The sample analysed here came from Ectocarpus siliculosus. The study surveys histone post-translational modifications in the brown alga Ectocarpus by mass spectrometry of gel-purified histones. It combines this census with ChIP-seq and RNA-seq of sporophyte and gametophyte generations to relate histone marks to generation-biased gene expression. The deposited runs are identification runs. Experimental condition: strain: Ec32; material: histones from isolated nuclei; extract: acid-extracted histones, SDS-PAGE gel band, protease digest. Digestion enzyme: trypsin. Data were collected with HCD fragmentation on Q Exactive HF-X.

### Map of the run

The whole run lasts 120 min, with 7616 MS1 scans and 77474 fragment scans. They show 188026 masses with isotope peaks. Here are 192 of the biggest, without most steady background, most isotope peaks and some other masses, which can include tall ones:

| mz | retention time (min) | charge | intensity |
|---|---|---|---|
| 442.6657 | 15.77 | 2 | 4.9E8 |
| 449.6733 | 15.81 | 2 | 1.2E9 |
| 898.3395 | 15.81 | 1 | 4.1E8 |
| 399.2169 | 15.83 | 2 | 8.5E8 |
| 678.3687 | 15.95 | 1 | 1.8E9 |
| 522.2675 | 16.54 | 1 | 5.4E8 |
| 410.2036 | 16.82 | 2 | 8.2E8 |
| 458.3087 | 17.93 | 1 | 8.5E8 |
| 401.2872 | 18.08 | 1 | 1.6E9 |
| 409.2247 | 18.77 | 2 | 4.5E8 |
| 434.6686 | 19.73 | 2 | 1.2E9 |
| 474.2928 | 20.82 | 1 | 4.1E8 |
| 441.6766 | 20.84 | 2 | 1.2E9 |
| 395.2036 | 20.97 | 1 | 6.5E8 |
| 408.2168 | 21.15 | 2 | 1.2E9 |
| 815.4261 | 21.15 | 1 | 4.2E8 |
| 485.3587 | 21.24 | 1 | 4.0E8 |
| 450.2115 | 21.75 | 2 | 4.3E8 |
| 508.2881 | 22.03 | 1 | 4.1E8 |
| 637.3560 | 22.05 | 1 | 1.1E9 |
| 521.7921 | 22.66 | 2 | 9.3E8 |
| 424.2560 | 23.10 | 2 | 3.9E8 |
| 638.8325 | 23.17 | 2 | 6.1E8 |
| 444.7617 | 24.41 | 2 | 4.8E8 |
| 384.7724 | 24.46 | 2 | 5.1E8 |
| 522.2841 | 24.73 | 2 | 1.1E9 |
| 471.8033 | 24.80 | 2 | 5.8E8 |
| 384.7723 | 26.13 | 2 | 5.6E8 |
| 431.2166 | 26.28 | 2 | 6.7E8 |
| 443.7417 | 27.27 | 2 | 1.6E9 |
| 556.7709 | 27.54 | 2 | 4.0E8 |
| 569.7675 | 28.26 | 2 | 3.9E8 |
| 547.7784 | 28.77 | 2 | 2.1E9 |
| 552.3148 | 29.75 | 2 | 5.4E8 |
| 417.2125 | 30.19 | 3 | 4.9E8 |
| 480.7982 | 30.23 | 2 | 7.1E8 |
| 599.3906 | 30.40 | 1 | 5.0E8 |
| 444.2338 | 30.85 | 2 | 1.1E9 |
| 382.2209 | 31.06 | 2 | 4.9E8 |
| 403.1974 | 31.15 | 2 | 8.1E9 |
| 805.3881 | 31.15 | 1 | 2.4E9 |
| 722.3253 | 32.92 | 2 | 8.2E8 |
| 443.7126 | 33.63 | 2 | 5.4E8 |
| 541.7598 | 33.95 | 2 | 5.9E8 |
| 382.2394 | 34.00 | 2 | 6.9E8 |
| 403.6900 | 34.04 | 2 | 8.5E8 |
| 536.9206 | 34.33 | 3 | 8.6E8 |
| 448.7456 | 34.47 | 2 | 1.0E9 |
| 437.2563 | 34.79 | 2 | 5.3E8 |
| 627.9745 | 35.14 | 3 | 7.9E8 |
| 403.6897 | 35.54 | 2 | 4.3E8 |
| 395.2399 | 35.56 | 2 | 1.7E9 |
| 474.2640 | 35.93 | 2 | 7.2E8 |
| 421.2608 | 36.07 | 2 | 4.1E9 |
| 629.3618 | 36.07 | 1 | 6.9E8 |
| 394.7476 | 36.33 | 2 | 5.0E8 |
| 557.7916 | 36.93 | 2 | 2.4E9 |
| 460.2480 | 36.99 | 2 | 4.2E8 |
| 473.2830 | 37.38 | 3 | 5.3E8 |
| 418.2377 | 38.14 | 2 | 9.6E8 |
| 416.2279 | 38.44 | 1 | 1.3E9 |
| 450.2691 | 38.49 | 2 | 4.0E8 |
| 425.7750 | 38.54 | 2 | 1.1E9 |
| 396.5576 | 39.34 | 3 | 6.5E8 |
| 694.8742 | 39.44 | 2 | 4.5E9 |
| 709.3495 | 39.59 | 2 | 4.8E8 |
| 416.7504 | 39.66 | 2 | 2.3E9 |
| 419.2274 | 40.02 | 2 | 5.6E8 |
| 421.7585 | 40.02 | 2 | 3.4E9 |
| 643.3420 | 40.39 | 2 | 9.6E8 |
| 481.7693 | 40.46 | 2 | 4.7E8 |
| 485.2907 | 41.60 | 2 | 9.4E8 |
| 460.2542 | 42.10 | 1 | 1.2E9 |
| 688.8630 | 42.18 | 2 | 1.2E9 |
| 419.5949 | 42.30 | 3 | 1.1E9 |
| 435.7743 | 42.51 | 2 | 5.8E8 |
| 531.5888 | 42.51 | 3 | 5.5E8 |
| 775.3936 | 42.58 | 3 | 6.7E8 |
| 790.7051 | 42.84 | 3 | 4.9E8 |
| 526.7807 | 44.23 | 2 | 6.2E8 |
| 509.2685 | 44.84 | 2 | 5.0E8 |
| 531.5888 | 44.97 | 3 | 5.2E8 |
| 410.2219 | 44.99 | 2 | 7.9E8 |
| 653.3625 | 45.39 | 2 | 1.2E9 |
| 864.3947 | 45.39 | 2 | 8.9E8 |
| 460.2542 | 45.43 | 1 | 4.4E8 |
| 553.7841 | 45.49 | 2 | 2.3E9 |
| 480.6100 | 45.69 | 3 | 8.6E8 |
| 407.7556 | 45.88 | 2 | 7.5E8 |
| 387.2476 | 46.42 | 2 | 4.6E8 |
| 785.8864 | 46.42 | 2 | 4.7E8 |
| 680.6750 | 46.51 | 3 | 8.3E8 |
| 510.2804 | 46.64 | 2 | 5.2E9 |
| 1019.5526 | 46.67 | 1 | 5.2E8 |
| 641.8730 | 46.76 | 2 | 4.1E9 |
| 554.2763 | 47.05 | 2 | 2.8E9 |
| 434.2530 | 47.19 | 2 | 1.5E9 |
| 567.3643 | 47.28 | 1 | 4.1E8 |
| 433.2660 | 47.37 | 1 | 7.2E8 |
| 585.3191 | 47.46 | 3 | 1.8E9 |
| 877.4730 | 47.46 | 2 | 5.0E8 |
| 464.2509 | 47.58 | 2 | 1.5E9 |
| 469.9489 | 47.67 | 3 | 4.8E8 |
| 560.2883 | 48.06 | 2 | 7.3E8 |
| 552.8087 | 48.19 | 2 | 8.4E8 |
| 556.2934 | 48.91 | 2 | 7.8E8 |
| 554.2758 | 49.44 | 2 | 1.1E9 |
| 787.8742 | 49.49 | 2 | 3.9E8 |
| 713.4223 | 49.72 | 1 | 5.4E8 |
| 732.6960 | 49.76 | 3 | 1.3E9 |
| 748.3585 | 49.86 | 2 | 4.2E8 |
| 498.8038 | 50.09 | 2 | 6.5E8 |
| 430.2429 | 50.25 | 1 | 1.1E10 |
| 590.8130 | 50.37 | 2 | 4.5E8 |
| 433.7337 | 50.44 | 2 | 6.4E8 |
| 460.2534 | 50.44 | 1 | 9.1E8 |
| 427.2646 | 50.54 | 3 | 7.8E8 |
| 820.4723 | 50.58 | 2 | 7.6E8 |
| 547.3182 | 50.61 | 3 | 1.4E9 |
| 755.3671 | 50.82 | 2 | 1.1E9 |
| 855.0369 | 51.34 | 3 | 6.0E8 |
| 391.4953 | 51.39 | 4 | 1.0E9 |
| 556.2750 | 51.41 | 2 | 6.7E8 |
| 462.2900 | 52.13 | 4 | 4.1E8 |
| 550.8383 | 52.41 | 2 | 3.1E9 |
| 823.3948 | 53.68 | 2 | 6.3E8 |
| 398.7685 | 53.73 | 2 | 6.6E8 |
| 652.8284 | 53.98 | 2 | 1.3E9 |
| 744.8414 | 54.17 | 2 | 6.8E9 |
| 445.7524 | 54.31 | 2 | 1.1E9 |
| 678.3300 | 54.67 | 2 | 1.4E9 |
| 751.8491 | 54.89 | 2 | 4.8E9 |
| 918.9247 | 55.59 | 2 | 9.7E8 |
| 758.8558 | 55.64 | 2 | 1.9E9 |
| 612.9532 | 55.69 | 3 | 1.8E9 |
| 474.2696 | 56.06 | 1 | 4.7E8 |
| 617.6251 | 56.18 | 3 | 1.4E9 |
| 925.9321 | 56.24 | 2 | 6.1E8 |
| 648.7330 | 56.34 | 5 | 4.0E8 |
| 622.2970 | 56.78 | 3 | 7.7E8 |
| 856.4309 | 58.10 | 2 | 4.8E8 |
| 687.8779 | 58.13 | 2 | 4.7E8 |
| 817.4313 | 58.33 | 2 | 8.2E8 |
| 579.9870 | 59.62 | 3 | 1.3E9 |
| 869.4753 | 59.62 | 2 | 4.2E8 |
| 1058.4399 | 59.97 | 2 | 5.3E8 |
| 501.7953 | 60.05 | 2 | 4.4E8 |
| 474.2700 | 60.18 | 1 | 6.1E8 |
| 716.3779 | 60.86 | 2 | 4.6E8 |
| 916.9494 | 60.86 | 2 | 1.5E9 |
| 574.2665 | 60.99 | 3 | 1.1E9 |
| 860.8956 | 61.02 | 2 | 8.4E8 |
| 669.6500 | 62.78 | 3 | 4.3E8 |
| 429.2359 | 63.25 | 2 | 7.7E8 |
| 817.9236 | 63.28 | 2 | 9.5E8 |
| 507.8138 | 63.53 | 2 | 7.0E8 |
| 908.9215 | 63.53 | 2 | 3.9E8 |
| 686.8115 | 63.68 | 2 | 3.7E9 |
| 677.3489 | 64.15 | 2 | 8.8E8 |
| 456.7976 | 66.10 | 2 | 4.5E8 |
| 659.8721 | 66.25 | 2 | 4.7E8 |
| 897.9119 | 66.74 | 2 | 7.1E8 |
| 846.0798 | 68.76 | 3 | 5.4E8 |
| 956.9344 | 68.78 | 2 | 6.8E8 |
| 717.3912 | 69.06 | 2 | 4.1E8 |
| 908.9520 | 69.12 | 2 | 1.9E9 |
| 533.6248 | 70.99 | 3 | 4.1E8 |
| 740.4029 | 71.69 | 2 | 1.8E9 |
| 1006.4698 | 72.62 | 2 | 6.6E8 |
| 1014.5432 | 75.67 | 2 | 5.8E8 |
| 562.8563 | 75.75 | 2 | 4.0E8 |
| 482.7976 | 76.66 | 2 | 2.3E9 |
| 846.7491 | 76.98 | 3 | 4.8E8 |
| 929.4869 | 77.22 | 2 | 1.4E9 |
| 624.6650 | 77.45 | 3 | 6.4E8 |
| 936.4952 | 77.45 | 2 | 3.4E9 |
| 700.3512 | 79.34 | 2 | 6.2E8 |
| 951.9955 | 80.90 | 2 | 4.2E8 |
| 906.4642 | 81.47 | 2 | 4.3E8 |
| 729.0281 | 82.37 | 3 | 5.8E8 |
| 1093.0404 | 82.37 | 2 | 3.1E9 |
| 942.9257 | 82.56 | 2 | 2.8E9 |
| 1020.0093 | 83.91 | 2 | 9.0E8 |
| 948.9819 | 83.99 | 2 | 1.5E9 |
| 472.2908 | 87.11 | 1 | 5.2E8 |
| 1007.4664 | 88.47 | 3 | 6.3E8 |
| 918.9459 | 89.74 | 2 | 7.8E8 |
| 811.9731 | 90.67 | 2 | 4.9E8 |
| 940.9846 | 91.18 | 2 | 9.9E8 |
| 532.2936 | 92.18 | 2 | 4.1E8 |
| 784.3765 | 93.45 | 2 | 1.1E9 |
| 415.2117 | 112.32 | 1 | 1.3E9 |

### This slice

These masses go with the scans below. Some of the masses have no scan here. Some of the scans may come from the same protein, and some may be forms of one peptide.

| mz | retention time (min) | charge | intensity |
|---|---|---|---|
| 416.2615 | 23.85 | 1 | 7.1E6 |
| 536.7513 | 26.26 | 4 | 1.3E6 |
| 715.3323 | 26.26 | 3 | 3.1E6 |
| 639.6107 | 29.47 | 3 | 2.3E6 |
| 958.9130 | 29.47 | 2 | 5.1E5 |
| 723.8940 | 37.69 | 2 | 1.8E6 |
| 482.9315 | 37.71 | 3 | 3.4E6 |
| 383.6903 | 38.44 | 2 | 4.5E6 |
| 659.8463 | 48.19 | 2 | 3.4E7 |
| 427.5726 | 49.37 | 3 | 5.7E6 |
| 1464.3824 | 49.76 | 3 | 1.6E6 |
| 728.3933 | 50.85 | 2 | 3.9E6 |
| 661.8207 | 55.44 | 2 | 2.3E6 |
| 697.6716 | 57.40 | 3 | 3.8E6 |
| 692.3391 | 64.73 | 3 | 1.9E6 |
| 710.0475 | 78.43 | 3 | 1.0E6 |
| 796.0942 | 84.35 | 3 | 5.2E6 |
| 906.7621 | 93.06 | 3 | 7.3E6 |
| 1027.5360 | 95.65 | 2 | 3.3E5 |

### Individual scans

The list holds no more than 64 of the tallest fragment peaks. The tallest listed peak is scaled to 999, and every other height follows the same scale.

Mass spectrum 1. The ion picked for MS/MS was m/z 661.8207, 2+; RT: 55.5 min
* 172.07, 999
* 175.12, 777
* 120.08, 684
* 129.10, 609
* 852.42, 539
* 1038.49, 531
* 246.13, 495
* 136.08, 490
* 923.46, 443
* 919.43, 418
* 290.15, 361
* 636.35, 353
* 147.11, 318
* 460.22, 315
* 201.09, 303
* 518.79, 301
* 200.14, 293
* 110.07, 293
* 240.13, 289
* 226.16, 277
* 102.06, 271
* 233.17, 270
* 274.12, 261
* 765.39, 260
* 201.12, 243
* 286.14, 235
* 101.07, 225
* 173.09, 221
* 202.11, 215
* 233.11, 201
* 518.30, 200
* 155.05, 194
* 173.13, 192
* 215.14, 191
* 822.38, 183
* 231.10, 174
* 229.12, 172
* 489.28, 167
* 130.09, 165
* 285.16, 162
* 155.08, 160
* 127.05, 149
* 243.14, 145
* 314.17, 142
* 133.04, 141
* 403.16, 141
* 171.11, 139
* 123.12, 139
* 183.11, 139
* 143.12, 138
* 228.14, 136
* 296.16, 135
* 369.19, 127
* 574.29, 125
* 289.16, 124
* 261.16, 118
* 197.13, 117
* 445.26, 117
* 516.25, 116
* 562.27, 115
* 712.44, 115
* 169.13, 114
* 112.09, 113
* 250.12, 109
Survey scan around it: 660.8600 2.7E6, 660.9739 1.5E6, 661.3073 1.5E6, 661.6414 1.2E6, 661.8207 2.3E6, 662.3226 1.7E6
Matched peaks:
  175.12 y1
  489.28 y4
  636.35 y5
  765.39 y6
  852.42 y7
  923.46 y8
  1038.49 y9
  172.07 b2
  285.16 b3
  155.05 b2-NH3
  102.06 imm. E
  112.09 imm. R-NH3
  120.08 imm. F
Candidates:
- GNLDASEFSNLR, very strong, 99%
From: Sorting and Assembly Machinery 50kDa protein (N-terminal) (Sam50, D7G3C0)

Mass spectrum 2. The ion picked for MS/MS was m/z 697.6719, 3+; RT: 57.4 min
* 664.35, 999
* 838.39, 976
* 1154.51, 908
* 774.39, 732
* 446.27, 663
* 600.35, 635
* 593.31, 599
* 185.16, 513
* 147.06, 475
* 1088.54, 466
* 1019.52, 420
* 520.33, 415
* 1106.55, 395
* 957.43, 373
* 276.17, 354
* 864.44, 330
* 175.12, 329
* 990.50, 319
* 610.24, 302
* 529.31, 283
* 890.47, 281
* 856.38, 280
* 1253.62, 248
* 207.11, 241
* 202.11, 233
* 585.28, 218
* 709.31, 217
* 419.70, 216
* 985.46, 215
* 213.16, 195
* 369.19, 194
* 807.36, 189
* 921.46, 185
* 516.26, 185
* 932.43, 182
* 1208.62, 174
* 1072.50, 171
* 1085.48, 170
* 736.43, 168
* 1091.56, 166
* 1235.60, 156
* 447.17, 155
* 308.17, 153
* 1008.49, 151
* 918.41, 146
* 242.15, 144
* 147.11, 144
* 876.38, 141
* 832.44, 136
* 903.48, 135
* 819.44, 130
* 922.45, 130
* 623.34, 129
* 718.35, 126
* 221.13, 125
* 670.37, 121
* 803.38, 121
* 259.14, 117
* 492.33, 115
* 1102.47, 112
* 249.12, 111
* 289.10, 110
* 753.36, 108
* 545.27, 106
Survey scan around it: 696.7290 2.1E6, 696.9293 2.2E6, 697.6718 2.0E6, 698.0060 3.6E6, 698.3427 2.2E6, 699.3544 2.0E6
Matched peaks:
  175.12 y1
  276.17 y2
  446.27 y4
  593.31 y5
  664.35 y6
  838.39 y7
  419.70 y7(2+)
  985.46 y8
  1072.50 y9
  213.16 b2
  520.33 b5
  819.44 b8
  890.47 b9
  1019.52 b10
  1106.55 b11
  1253.62 b12
  259.14 y2-NH3
  529.31 y5-CH4SO
  600.35 y6-CH4SO
  774.39 y7-CH4SO
  921.46 y8-CH4SO
  1008.49 y9-CH4SO
  1088.54 b11-H2O
  1235.60 b12-H2O
  185.16 a2
  492.33 a5
  308.17 int GIH
Candidates:
- LVGIHPSDAESFC(+71.04)AM(+15.99)GITR, strong, 90%
From: Thioredoxin reductase (Esi_0051_0039, D7G3G5)

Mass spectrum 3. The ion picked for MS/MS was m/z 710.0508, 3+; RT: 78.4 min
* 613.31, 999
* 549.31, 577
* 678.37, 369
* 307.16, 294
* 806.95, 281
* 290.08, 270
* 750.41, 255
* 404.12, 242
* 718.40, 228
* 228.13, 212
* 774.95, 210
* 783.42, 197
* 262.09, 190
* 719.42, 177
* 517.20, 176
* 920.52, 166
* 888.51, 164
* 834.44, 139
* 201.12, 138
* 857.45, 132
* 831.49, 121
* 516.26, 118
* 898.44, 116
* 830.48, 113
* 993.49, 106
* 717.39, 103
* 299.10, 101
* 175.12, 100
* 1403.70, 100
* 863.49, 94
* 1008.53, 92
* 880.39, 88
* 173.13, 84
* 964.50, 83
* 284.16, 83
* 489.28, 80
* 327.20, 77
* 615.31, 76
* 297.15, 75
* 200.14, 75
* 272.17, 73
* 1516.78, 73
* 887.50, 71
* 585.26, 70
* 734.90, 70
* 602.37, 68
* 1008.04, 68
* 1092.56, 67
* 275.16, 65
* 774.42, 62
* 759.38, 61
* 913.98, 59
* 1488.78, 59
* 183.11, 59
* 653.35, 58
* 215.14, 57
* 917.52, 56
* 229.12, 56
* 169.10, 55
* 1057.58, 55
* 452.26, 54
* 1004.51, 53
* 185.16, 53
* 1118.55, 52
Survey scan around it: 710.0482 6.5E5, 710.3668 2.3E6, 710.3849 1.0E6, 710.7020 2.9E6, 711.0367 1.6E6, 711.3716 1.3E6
Matched peaks:
  759.38 y7
  857.45 y15(2+)
  913.98 y16(2+)
  964.50 y17(2+)
  1008.04 y18(2+)
  201.12 b2
  200.14 y2-H2O
  183.11 b2-H2O
  284.16 b3-H2O
  173.13 a2
Candidates:
- LSTLLDQLKDEIDFHAAAK, moderate, 75%
From: Uncharacterized protein (Esi_0002_0183, D7FQ62), if the peptide is right

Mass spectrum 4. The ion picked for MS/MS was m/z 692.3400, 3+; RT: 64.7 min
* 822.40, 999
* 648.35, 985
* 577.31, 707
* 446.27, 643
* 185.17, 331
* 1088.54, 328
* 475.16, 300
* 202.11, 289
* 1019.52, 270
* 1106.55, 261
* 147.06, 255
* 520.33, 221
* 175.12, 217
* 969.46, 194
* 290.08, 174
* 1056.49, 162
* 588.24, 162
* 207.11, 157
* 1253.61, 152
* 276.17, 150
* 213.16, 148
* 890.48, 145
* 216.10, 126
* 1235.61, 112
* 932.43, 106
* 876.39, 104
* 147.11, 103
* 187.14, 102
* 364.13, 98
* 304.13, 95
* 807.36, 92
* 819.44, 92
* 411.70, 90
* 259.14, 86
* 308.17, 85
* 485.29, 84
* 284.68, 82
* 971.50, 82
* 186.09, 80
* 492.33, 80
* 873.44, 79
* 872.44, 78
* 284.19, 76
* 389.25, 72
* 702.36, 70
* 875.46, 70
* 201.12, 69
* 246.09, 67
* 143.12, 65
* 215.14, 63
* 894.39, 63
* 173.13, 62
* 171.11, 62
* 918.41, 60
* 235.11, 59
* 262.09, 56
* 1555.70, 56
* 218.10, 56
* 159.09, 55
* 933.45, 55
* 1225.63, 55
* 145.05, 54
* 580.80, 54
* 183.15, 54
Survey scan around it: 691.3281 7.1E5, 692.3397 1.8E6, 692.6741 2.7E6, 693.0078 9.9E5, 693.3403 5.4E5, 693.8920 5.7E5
Compared with scan 2, the neutral mass is about 16.00 Da lighter. Shared peaks include scan 2's b8, b9, b10, b11, b12, y1, y2 and y4. Moved by the same mass, divided by the ion's charge: scan 2's y5 to 577.31, y6 to 648.35, y7 to 822.40, y7(2+) to 411.70, y8 to 969.46.
Matched peaks:
  175.12 y1
  276.17 y2
  389.25 y3
  446.27 y4
  577.31 y5
  648.35 y6
  822.40 y7
  411.70 y7(2+)
  969.46 y8
  1056.49 y9
  1555.70 y14
  213.16 b2
  520.33 b5
  819.44 b8
  890.48 b9
  1019.52 b10
  1106.55 b11
  1253.61 b12
  259.14 y2-NH3
  1088.54 b11-H2O
  1235.61 b12-H2O
  185.17 a2
  492.33 a5
  1225.63 a12
  143.12 int GI-CO
  171.11 int GI
  187.14 int IT-CO
  207.11 int SF-CO
  215.14 int IT
  218.10 int C(+71.04)A-CO
  235.11 int SF
  246.09 int C(+71.04)A
  308.17 int GIH
Candidates:
- LVGIHPSDAESFC(+71.04)AMGITR, strong, 90%
From: Thioredoxin reductase (Esi_0051_0039, D7G3G5)

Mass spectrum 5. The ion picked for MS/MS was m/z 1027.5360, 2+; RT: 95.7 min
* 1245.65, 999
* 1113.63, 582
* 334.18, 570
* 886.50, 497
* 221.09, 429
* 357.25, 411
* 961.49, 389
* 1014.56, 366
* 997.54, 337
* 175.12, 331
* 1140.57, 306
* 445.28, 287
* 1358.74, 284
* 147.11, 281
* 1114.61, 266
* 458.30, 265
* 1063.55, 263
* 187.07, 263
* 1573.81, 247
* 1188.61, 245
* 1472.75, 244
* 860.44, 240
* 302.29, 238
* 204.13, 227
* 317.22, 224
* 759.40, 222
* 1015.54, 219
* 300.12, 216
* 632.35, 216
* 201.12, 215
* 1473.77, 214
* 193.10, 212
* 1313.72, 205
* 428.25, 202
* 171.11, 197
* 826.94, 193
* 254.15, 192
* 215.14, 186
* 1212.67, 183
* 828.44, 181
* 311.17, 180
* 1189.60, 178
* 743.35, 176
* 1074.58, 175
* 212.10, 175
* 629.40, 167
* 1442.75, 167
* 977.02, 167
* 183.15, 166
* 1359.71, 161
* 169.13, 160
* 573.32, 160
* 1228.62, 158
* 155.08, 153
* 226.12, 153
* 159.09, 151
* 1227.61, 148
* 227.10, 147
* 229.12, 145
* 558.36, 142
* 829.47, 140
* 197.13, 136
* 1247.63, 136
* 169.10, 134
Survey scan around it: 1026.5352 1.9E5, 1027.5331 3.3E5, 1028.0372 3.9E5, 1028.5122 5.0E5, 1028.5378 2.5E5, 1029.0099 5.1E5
Matched peaks:
  147.11 y1
  357.25 y3
  458.30 y4
  573.32 y5
  759.40 y6
  860.44 y7
  961.49 y8
  1074.58 y9
  1188.61 y10
  1245.65 y11
  1358.74 y12
  1472.75 y13
  1573.81 y14
  221.09 b2
  334.18 b3
  1228.62 y11-NH3
  193.10 a2
  159.09 imm. W
Candidates:
- GYLFTNLGNLTTWDTPLK, very strong, 99%
From: Sorting and Assembly Machinery 50kDa protein (N-terminal) (Sam50, D7G3C0)

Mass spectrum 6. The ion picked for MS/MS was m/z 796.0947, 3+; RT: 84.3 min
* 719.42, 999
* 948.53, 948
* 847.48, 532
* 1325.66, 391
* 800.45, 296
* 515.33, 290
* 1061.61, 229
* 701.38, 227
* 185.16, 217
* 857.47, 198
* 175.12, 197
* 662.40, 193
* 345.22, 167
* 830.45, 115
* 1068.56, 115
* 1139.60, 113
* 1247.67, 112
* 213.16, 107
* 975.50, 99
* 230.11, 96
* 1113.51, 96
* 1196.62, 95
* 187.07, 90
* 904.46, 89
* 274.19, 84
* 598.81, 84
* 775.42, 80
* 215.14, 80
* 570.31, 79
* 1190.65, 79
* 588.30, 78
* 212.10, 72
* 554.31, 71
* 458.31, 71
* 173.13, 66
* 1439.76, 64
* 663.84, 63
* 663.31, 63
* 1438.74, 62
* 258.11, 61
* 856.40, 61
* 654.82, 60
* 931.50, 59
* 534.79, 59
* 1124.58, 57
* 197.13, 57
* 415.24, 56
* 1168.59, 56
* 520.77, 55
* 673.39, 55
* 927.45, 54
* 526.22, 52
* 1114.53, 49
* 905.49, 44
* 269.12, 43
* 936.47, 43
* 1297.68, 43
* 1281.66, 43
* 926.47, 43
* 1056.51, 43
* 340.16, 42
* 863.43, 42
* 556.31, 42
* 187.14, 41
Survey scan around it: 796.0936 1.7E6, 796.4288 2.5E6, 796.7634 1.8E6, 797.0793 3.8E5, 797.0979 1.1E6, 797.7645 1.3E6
Matched peaks:
  175.12 y1
  274.19 y2
  345.22 y3
  458.31 y4
  515.33 y5
  662.40 y6
  719.42 y7
  847.48 y8
  948.53 y9
  1061.61 y10
  1190.65 y11
  1247.67 y12
  213.16 b2
  554.31 b5
  701.38 b6
  800.45 b7
  857.47 b8
  1068.56 b10
  534.79 b10(2+)
  1139.60 b11
  570.31 b11(2+)
  1196.62 b12
  598.81 b12(2+)
  1325.66 b13
  1438.74 b14
  830.45 y8-NH3
  931.50 y9-NH3
  654.82 b13-NH3(2+)
  185.16 a2
  673.39 a6
  187.07 int GE
  187.14 int IT-CO
  197.13 int IT-H2O
  212.10 int PN
  215.14 int IT
  230.11 int TQ
  258.11 int AGE
  269.12 int GPN
  340.16 int GPNA
Candidates:
- VIGFHFVGPNAGEITQGFGLAVR, very strong, 99%
From: Thioredoxin reductase (Esi_0051_0039, D7G3G5)

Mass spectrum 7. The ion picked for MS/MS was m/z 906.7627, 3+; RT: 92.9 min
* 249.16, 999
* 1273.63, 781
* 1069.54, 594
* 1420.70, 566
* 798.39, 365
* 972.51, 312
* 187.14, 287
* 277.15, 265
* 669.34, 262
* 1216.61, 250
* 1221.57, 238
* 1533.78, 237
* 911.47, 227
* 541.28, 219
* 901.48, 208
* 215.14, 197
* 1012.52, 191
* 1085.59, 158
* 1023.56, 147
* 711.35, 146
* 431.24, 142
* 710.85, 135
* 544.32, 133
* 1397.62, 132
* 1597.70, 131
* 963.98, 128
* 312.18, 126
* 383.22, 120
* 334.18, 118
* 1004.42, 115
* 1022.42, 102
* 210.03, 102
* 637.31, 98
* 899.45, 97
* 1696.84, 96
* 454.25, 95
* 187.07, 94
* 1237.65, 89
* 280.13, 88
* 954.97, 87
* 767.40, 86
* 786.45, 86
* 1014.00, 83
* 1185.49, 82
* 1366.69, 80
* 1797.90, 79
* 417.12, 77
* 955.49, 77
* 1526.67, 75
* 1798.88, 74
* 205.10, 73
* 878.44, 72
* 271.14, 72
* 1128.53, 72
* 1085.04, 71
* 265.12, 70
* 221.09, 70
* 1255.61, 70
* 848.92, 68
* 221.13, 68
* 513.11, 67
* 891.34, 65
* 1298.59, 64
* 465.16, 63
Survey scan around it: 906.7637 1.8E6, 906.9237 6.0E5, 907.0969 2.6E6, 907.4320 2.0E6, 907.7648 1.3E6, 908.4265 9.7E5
Matched peaks:
  312.18 y2
  383.22 y3
  454.25 y4
  541.28 y5
  669.34 y6
  798.39 y7
  911.47 y8
  1012.52 y9
  1069.54 y10
  1216.61 y11
  1273.63 y12
  637.31 y12(2+)
  1420.70 y13
  710.85 y13(2+)
  1533.78 y14
  767.40 y14(2+)
  1696.84 y15
  848.92 y15(2+)
  1797.90 y16
  899.45 y16(2+)
  963.98 y17(2+)
  1128.53 y20(2+)
  1221.57 y22(2+)
  277.15 b2
  334.18 b3
  1022.42 b9
  1185.49 b10
  1298.59 b11
  1255.61 y12-H2O
  954.97 y17-H2O(2+)
  1004.42 b9-H2O
  249.16 a2
  187.07 int GE
  187.14 int TL-CO
  205.10 int FG
  215.14 int TL
  221.09 int YG
  265.12 int TY
  417.12 int GEDD
  465.16 int YGED
  711.35 y13(2+)+i
Candidates:
- LYGEDDVETYLFGFGTLEQSAAHR, very strong, 99%
From: Thioredoxin reductase (Esi_0051_0039, D7G3G5)

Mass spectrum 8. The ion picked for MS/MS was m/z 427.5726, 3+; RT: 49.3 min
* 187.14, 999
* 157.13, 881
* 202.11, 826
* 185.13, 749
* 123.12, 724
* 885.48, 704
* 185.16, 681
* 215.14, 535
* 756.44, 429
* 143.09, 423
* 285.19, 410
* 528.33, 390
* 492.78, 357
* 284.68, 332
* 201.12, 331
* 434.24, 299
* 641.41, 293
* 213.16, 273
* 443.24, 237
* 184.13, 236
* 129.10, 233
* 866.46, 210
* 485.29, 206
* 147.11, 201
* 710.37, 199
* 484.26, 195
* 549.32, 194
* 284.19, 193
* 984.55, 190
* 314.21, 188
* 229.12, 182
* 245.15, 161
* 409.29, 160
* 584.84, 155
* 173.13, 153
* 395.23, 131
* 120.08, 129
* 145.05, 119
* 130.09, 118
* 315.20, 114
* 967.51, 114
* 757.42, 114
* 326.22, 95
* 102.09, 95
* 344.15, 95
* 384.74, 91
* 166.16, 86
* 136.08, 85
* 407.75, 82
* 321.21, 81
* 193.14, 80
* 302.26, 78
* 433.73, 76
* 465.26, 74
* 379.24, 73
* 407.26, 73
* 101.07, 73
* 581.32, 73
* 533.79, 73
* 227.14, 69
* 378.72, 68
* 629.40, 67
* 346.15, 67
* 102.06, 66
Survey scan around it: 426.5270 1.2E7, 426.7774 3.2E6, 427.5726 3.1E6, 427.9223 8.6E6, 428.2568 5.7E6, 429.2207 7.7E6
Matched peaks: none
Candidates: unknown
Some peaks fit a peptide that may have been co-isolated: LALVEDLGRPAK/3 at m/z 427.92, with y1 147.11, b2 185.13, y3 315.20, y5 528.33, y6 641.41, y7 756.44, y8 885.48, y9 984.55

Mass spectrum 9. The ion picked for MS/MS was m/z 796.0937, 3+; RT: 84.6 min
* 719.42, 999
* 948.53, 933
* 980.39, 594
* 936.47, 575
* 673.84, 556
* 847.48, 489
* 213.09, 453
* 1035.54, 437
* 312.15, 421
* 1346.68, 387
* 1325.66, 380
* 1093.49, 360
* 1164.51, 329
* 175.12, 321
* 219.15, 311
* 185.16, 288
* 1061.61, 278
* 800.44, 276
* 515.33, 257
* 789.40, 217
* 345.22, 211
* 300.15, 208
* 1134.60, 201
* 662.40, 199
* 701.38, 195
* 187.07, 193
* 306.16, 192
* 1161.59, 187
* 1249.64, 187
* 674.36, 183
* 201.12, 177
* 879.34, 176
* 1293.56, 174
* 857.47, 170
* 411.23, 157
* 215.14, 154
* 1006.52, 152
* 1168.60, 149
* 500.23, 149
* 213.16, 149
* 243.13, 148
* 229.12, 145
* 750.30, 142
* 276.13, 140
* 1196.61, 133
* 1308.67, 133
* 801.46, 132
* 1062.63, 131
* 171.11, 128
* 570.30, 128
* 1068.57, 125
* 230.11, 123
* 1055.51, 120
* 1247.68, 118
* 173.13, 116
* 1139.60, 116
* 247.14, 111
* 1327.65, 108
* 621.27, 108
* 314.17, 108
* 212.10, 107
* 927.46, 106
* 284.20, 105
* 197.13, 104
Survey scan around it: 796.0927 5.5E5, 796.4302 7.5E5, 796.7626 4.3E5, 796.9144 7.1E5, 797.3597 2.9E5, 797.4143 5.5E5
Same precursor as scan 6 and at about the same time. Shared peaks include that scan's y3, y5, y6, y7, y8, y9, y10 and y12.
Matched peaks:
  175.12 y1
  345.22 y3
  515.33 y5
  662.40 y6
  719.42 y7
  847.48 y8
  948.53 y9
  1061.61 y10
  1247.68 y12
  213.16 b2
  701.38 b6
  800.44 b7
  857.47 b8
  1068.57 b10
  1139.60 b11
  570.30 b11(2+)
  1196.61 b12
  1325.66 b13
  936.47 b18(2+)
  185.16 a2
  171.11 int IG
  187.07 int GE
  197.13 int IT-H2O
  212.10 int PN
  215.14 int IT
  230.11 int TQ
  243.13 int EI
  284.20 int LAV
  300.15 int GEI
Candidates:
- VIGFHFVGPNAGEITQGFGLAVR, very strong, 99%
From: Thioredoxin reductase (Esi_0051_0039, D7G3G5)
Probable co-eluting peptide: FVPDVVFDDEGLIK/2 at m/z 796.92, with b2 247.14, y7 789.40, y9 1035.54, y10 1134.60, y11 1249.64, y12 1346.68

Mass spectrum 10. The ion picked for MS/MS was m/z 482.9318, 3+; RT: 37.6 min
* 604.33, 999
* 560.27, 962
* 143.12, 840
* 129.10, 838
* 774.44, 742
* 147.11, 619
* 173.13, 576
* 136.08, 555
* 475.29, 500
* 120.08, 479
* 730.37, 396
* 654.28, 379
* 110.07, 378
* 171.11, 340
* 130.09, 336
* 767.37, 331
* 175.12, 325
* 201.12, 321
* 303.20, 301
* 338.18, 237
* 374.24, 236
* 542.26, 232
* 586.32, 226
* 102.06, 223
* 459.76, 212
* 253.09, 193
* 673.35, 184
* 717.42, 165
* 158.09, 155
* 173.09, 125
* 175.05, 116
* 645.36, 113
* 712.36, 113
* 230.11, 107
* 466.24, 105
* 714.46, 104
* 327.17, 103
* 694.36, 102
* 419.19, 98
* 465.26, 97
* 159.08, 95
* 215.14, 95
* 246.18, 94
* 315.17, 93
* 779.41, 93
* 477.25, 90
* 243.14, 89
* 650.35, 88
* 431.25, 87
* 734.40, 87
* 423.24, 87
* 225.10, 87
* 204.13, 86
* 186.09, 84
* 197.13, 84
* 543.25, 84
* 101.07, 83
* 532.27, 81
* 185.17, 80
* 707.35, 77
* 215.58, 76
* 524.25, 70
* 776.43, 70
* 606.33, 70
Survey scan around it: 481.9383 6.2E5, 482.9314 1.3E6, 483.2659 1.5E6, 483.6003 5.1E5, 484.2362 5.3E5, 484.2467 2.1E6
Matched peaks:
  147.11 y1
  246.18 y2
  303.20 y3
  374.24 y4
  475.29 y5
  604.33 y6
  717.42 y7
  774.44 y8
  315.17 b3
  560.27 b6
  673.35 b7
  730.37 b8
  129.10 y1-H2O
  130.09 y1-NH3
  586.32 y6-H2O
  542.26 b6-H2O
  712.36 b8-H2O
  532.27 a6
  645.36 a7
  143.12 int GI-CO
  171.11 int GI
  173.09 int TA
  215.14 int LE-CO
  230.11 int TAG
  243.14 int LE
  102.06 imm. E
Candidates:
- KADTSGIGLETAGVK, very strong, 99%
From: Thioredoxin reductase (Esi_0051_0039, D7G3G5)

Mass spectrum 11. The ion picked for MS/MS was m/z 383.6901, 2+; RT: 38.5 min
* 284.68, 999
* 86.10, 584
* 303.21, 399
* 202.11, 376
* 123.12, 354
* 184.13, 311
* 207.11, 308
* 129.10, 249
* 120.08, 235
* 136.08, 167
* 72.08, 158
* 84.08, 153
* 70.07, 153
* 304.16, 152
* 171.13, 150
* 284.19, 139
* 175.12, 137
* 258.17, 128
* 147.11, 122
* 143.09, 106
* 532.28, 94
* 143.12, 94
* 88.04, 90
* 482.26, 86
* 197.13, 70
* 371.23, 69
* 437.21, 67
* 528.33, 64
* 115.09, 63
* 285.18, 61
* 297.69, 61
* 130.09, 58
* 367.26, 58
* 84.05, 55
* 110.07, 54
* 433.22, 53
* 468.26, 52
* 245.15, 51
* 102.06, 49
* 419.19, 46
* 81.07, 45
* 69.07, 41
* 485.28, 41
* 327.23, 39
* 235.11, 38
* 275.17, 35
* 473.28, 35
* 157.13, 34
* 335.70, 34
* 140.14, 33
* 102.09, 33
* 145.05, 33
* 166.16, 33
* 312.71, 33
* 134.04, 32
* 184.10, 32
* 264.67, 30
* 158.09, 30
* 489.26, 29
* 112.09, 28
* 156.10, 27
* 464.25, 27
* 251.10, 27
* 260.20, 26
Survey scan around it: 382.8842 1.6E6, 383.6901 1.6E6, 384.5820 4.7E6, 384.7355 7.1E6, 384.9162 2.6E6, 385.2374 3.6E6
Matched peaks: none
Candidates: none found

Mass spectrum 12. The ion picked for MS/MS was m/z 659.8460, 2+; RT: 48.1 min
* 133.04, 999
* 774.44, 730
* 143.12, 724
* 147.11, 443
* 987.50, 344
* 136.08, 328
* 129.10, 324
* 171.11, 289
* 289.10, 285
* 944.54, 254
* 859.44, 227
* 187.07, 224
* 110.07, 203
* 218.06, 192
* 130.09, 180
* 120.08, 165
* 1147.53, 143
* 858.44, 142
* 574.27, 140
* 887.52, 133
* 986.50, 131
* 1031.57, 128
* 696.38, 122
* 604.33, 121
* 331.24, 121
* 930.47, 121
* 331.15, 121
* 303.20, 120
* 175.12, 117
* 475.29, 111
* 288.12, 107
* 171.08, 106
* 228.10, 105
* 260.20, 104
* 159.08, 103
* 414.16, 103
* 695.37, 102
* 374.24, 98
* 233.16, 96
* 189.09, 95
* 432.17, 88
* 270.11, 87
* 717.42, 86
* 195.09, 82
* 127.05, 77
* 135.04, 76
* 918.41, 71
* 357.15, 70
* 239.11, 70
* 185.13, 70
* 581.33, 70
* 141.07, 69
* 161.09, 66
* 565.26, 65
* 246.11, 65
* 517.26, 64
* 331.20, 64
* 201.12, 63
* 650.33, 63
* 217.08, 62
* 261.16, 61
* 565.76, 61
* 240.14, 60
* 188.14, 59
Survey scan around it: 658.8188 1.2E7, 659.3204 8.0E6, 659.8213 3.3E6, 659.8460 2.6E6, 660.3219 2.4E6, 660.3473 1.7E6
Relative to scan 10, this peptide measures about 128.10 Da lighter. Recurring here: that scan's y1, y3, y4, y5, y6, y7 and y8. Moved by the same mass: scan 10's b3 to 187.07 (b2 here).
Matched peaks:
  147.11 y1
  303.20 y3
  374.24 y4
  475.29 y5
  604.33 y6
  717.42 y7
  774.44 y8
  887.52 y9
  944.54 y10
  1031.57 y11
  187.07 b2
  288.12 b3
  129.10 y1-H2O
  130.09 y1-NH3
  270.11 b3-H2O
  414.16 b5-H2O
  159.08 a2
  228.10 int TSG-H2O
  246.11 int TSG
Candidates:
- ADTSGIGLETAGVK, very strong, 99%
From: Thioredoxin reductase (Esi_0051_0039, D7G3G5)
Probable co-eluting peptide: GLC(+57.02)GAYNSYAIK/2 at m/z 658.82, with b2 171.11, y2 260.20, b3 331.15, y3 331.24, y5 581.33, y6 695.37, y7 858.44, y9 986.50

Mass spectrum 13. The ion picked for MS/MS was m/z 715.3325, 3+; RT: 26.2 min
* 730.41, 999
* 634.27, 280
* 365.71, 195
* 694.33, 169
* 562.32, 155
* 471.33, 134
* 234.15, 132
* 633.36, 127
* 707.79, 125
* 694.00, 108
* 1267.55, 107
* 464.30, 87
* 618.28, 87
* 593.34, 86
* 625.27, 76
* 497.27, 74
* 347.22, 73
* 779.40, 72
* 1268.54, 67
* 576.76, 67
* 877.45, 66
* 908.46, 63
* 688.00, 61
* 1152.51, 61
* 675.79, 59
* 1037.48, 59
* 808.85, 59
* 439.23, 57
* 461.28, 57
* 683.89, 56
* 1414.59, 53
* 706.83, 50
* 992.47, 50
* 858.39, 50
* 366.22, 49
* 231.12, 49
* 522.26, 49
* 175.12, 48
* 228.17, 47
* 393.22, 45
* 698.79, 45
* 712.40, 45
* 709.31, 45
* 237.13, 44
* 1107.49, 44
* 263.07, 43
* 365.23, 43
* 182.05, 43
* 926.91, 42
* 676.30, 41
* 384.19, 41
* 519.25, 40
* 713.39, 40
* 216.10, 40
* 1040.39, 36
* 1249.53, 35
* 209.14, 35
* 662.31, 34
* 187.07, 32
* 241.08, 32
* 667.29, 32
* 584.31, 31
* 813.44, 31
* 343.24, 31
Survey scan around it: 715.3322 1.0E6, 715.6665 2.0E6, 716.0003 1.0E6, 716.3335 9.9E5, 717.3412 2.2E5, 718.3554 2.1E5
Matched peaks:
  234.15 y2
  347.22 y3
  461.28 y4
  562.32 y5
  633.36 y6
  730.41 y7
  365.71 y7(2+)
  877.45 y8
  439.23 y8(2+)
  992.47 y9
  1107.49 y10
  228.17 b2
  365.23 b3
  464.30 b4
  593.34 b5
  779.40 b7
  908.46 b8
  1037.48 b9
  519.25 b9(2+)
  1152.51 b10
  576.76 b10(2+)
  1267.55 b11
  634.27 b11(2+)
  1414.59 b12
  707.79 b12(2+)
  712.40 y7-H2O
  713.39 y7-NH3
  813.44 y8-CH4SO
  1249.53 b11-H2O
  625.27 b11-H2O(2+)
  698.79 b12-H2O(2+)
  694.00 parent-CH4SO(3+)
  187.07 int EG
  209.14 int HV-CO
  237.13 int HV
  263.07 int DM(+15.99)
  384.19 int PATN
  497.27 int PATNL
  584.31 int PATNLS
  694.33 parent-CH4SO(3+)+i
Candidates:
- VKHVEGEEEDDM(+15.99)PATNLSK, very strong, 99%
From: Thioredoxin reductase (Esi_0051_0039, D7G3G5)

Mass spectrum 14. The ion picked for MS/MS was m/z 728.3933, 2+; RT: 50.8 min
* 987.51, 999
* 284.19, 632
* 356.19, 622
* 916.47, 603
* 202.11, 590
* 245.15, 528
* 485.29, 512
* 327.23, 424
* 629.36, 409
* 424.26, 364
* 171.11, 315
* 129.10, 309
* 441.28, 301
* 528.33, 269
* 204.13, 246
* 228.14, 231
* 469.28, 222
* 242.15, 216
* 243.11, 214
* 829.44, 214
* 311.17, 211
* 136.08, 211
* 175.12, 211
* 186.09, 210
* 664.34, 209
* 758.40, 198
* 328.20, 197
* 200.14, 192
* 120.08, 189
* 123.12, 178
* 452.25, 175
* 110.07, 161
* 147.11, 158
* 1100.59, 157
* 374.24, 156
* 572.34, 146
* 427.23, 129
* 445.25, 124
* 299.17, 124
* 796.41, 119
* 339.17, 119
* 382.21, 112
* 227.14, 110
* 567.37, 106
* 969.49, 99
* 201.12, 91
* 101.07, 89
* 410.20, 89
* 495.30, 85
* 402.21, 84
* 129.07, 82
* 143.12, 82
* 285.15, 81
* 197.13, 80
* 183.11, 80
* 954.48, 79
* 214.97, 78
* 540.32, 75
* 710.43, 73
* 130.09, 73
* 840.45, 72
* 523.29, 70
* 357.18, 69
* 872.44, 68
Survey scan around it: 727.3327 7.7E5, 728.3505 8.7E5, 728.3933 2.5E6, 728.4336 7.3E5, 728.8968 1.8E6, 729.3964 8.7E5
Matched peaks: none
Candidates: not identified

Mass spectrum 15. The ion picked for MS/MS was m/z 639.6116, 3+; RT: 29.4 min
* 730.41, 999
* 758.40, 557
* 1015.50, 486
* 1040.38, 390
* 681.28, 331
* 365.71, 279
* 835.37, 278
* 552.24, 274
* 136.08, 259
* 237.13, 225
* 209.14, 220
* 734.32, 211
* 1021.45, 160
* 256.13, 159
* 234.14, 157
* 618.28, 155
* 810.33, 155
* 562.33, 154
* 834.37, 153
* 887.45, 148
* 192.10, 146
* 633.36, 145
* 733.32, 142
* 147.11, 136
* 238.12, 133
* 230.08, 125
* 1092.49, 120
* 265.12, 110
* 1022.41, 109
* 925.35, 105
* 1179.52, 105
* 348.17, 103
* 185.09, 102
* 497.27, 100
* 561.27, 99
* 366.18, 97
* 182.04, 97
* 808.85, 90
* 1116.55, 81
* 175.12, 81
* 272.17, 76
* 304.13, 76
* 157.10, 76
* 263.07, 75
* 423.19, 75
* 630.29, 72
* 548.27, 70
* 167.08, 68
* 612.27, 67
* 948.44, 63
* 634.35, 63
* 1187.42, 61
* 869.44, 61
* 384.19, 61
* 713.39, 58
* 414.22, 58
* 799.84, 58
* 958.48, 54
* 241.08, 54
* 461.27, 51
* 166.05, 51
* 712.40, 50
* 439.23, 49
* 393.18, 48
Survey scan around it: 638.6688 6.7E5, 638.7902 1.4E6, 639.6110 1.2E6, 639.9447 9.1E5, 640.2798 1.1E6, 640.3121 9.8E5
Against scan 13, this peptide measures about 227.16 Da lighter. Shared peaks include that scan's y2, y4, y6, y7, y7(2+) and y8(2+). Shifted by that mass: that scan's b5 to 366.18 (b3 here), b7 to 552.24 (b5 here), b8 to 681.28 (b6 here), b9 to 810.33 (b7 here), b10 to 925.35 (b8 here).
Matched peaks:
  147.11 y1
  234.14 y2
  461.27 y4
  633.36 y6
  730.41 y7
  365.71 y7(2+)
  439.23 y8(2+)
  366.18 b3
  423.19 b4
  552.24 b5
  681.28 b6
  810.33 b7
  925.35 b8
  1040.38 b9
  1187.42 b10
  712.40 y7-H2O
  713.39 y7-NH3
  348.17 b3-H2O
  209.14 a2
  618.28 parent-CH4SO(3+)
  263.07 int DM(+15.99)
  384.19 int PATN
  497.27 int PATNL
Candidates:
- HVEGEEEDDM(+15.99)PATNLSK, very strong, 99%
From: Thioredoxin reductase (Esi_0051_0039, D7G3G5)

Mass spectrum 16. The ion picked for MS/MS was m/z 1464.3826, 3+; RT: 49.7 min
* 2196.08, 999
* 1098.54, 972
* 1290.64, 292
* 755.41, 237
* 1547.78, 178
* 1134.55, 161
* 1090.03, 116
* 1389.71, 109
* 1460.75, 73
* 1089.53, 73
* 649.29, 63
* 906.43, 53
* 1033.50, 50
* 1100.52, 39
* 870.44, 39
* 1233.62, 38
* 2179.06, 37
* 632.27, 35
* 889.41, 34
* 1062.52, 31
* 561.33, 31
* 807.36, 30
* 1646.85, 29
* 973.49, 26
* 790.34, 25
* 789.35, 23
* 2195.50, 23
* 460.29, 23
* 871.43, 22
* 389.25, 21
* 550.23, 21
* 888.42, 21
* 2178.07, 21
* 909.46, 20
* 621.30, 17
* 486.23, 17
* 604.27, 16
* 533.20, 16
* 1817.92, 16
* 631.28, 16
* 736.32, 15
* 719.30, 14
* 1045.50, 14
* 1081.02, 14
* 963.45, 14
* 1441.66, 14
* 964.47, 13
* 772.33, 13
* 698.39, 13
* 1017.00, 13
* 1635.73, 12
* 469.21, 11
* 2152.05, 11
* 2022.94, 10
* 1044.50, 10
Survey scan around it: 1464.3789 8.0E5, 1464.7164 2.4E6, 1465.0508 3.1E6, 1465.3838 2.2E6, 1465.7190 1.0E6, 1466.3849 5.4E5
Matched peaks: none
Candidates: no peptide assigned

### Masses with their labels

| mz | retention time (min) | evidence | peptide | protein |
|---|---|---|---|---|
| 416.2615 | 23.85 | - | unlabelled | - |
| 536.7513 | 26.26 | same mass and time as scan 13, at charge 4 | VKHVEGEEEDDM(+15.99)PATNLSK | Thioredoxin reductase (D7G3G5) |
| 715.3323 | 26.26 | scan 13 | VKHVEGEEEDDM(+15.99)PATNLSK | Thioredoxin reductase (D7G3G5) |
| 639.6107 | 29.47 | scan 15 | HVEGEEEDDM(+15.99)PATNLSK | Thioredoxin reductase (D7G3G5) |
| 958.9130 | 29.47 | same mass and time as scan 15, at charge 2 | HVEGEEEDDM(+15.99)PATNLSK | Thioredoxin reductase (D7G3G5) |
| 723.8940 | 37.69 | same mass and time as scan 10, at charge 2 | KADTSGIGLETAGVK | Thioredoxin reductase (D7G3G5) |
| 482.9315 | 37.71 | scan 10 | KADTSGIGLETAGVK | Thioredoxin reductase (D7G3G5) |
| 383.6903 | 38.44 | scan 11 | unlabelled | - |
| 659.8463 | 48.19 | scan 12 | ADTSGIGLETAGVK | Thioredoxin reductase (D7G3G5) |
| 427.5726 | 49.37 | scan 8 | unlabelled | - |
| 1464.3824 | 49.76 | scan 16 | unlabelled | - |
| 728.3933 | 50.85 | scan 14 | unlabelled | - |
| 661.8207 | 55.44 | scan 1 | GNLDASEFSNLR | Sam50 |
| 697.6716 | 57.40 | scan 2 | LVGIHPSDAESFC(+71.04)AM(+15.99)GITR | Thioredoxin reductase (D7G3G5) |
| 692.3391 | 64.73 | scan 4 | LVGIHPSDAESFC(+71.04)AMGITR | Thioredoxin reductase (D7G3G5) |
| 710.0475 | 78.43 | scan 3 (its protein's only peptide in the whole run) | LSTLLDQLKDEIDFHAAAK (uncertain) | Uncharacterized protein (D7FQ62), if the peptide is right (rests on one peptide) |
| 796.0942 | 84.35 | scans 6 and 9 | VIGFHFVGPNAGEITQGFGLAVR | Thioredoxin reductase (D7G3G5) |
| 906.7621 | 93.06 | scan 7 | LYGEDDVETYLFGFGTLEQSAAHR | Thioredoxin reductase (D7G3G5) |
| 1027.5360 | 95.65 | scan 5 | GYLFTNLGNLTTWDTPLK | Sam50 |

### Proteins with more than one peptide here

- Scans 1 and 5: 2 peptides of Sorting and Assembly Machinery 50kDa protein (N-terminal) (Sam50, D7G3C0). These scans cover residues 105-116 and 380-397 of its 451 residues.
- Scans 2, 4, 6, 7, 9, 10, 12, 13 and 15: 7 peptides of Thioredoxin reductase (Esi_0051_0039, D7G3G5). These scans cover residues 291-305, 398-440, 451-473 and 484-502 of its 520 residues.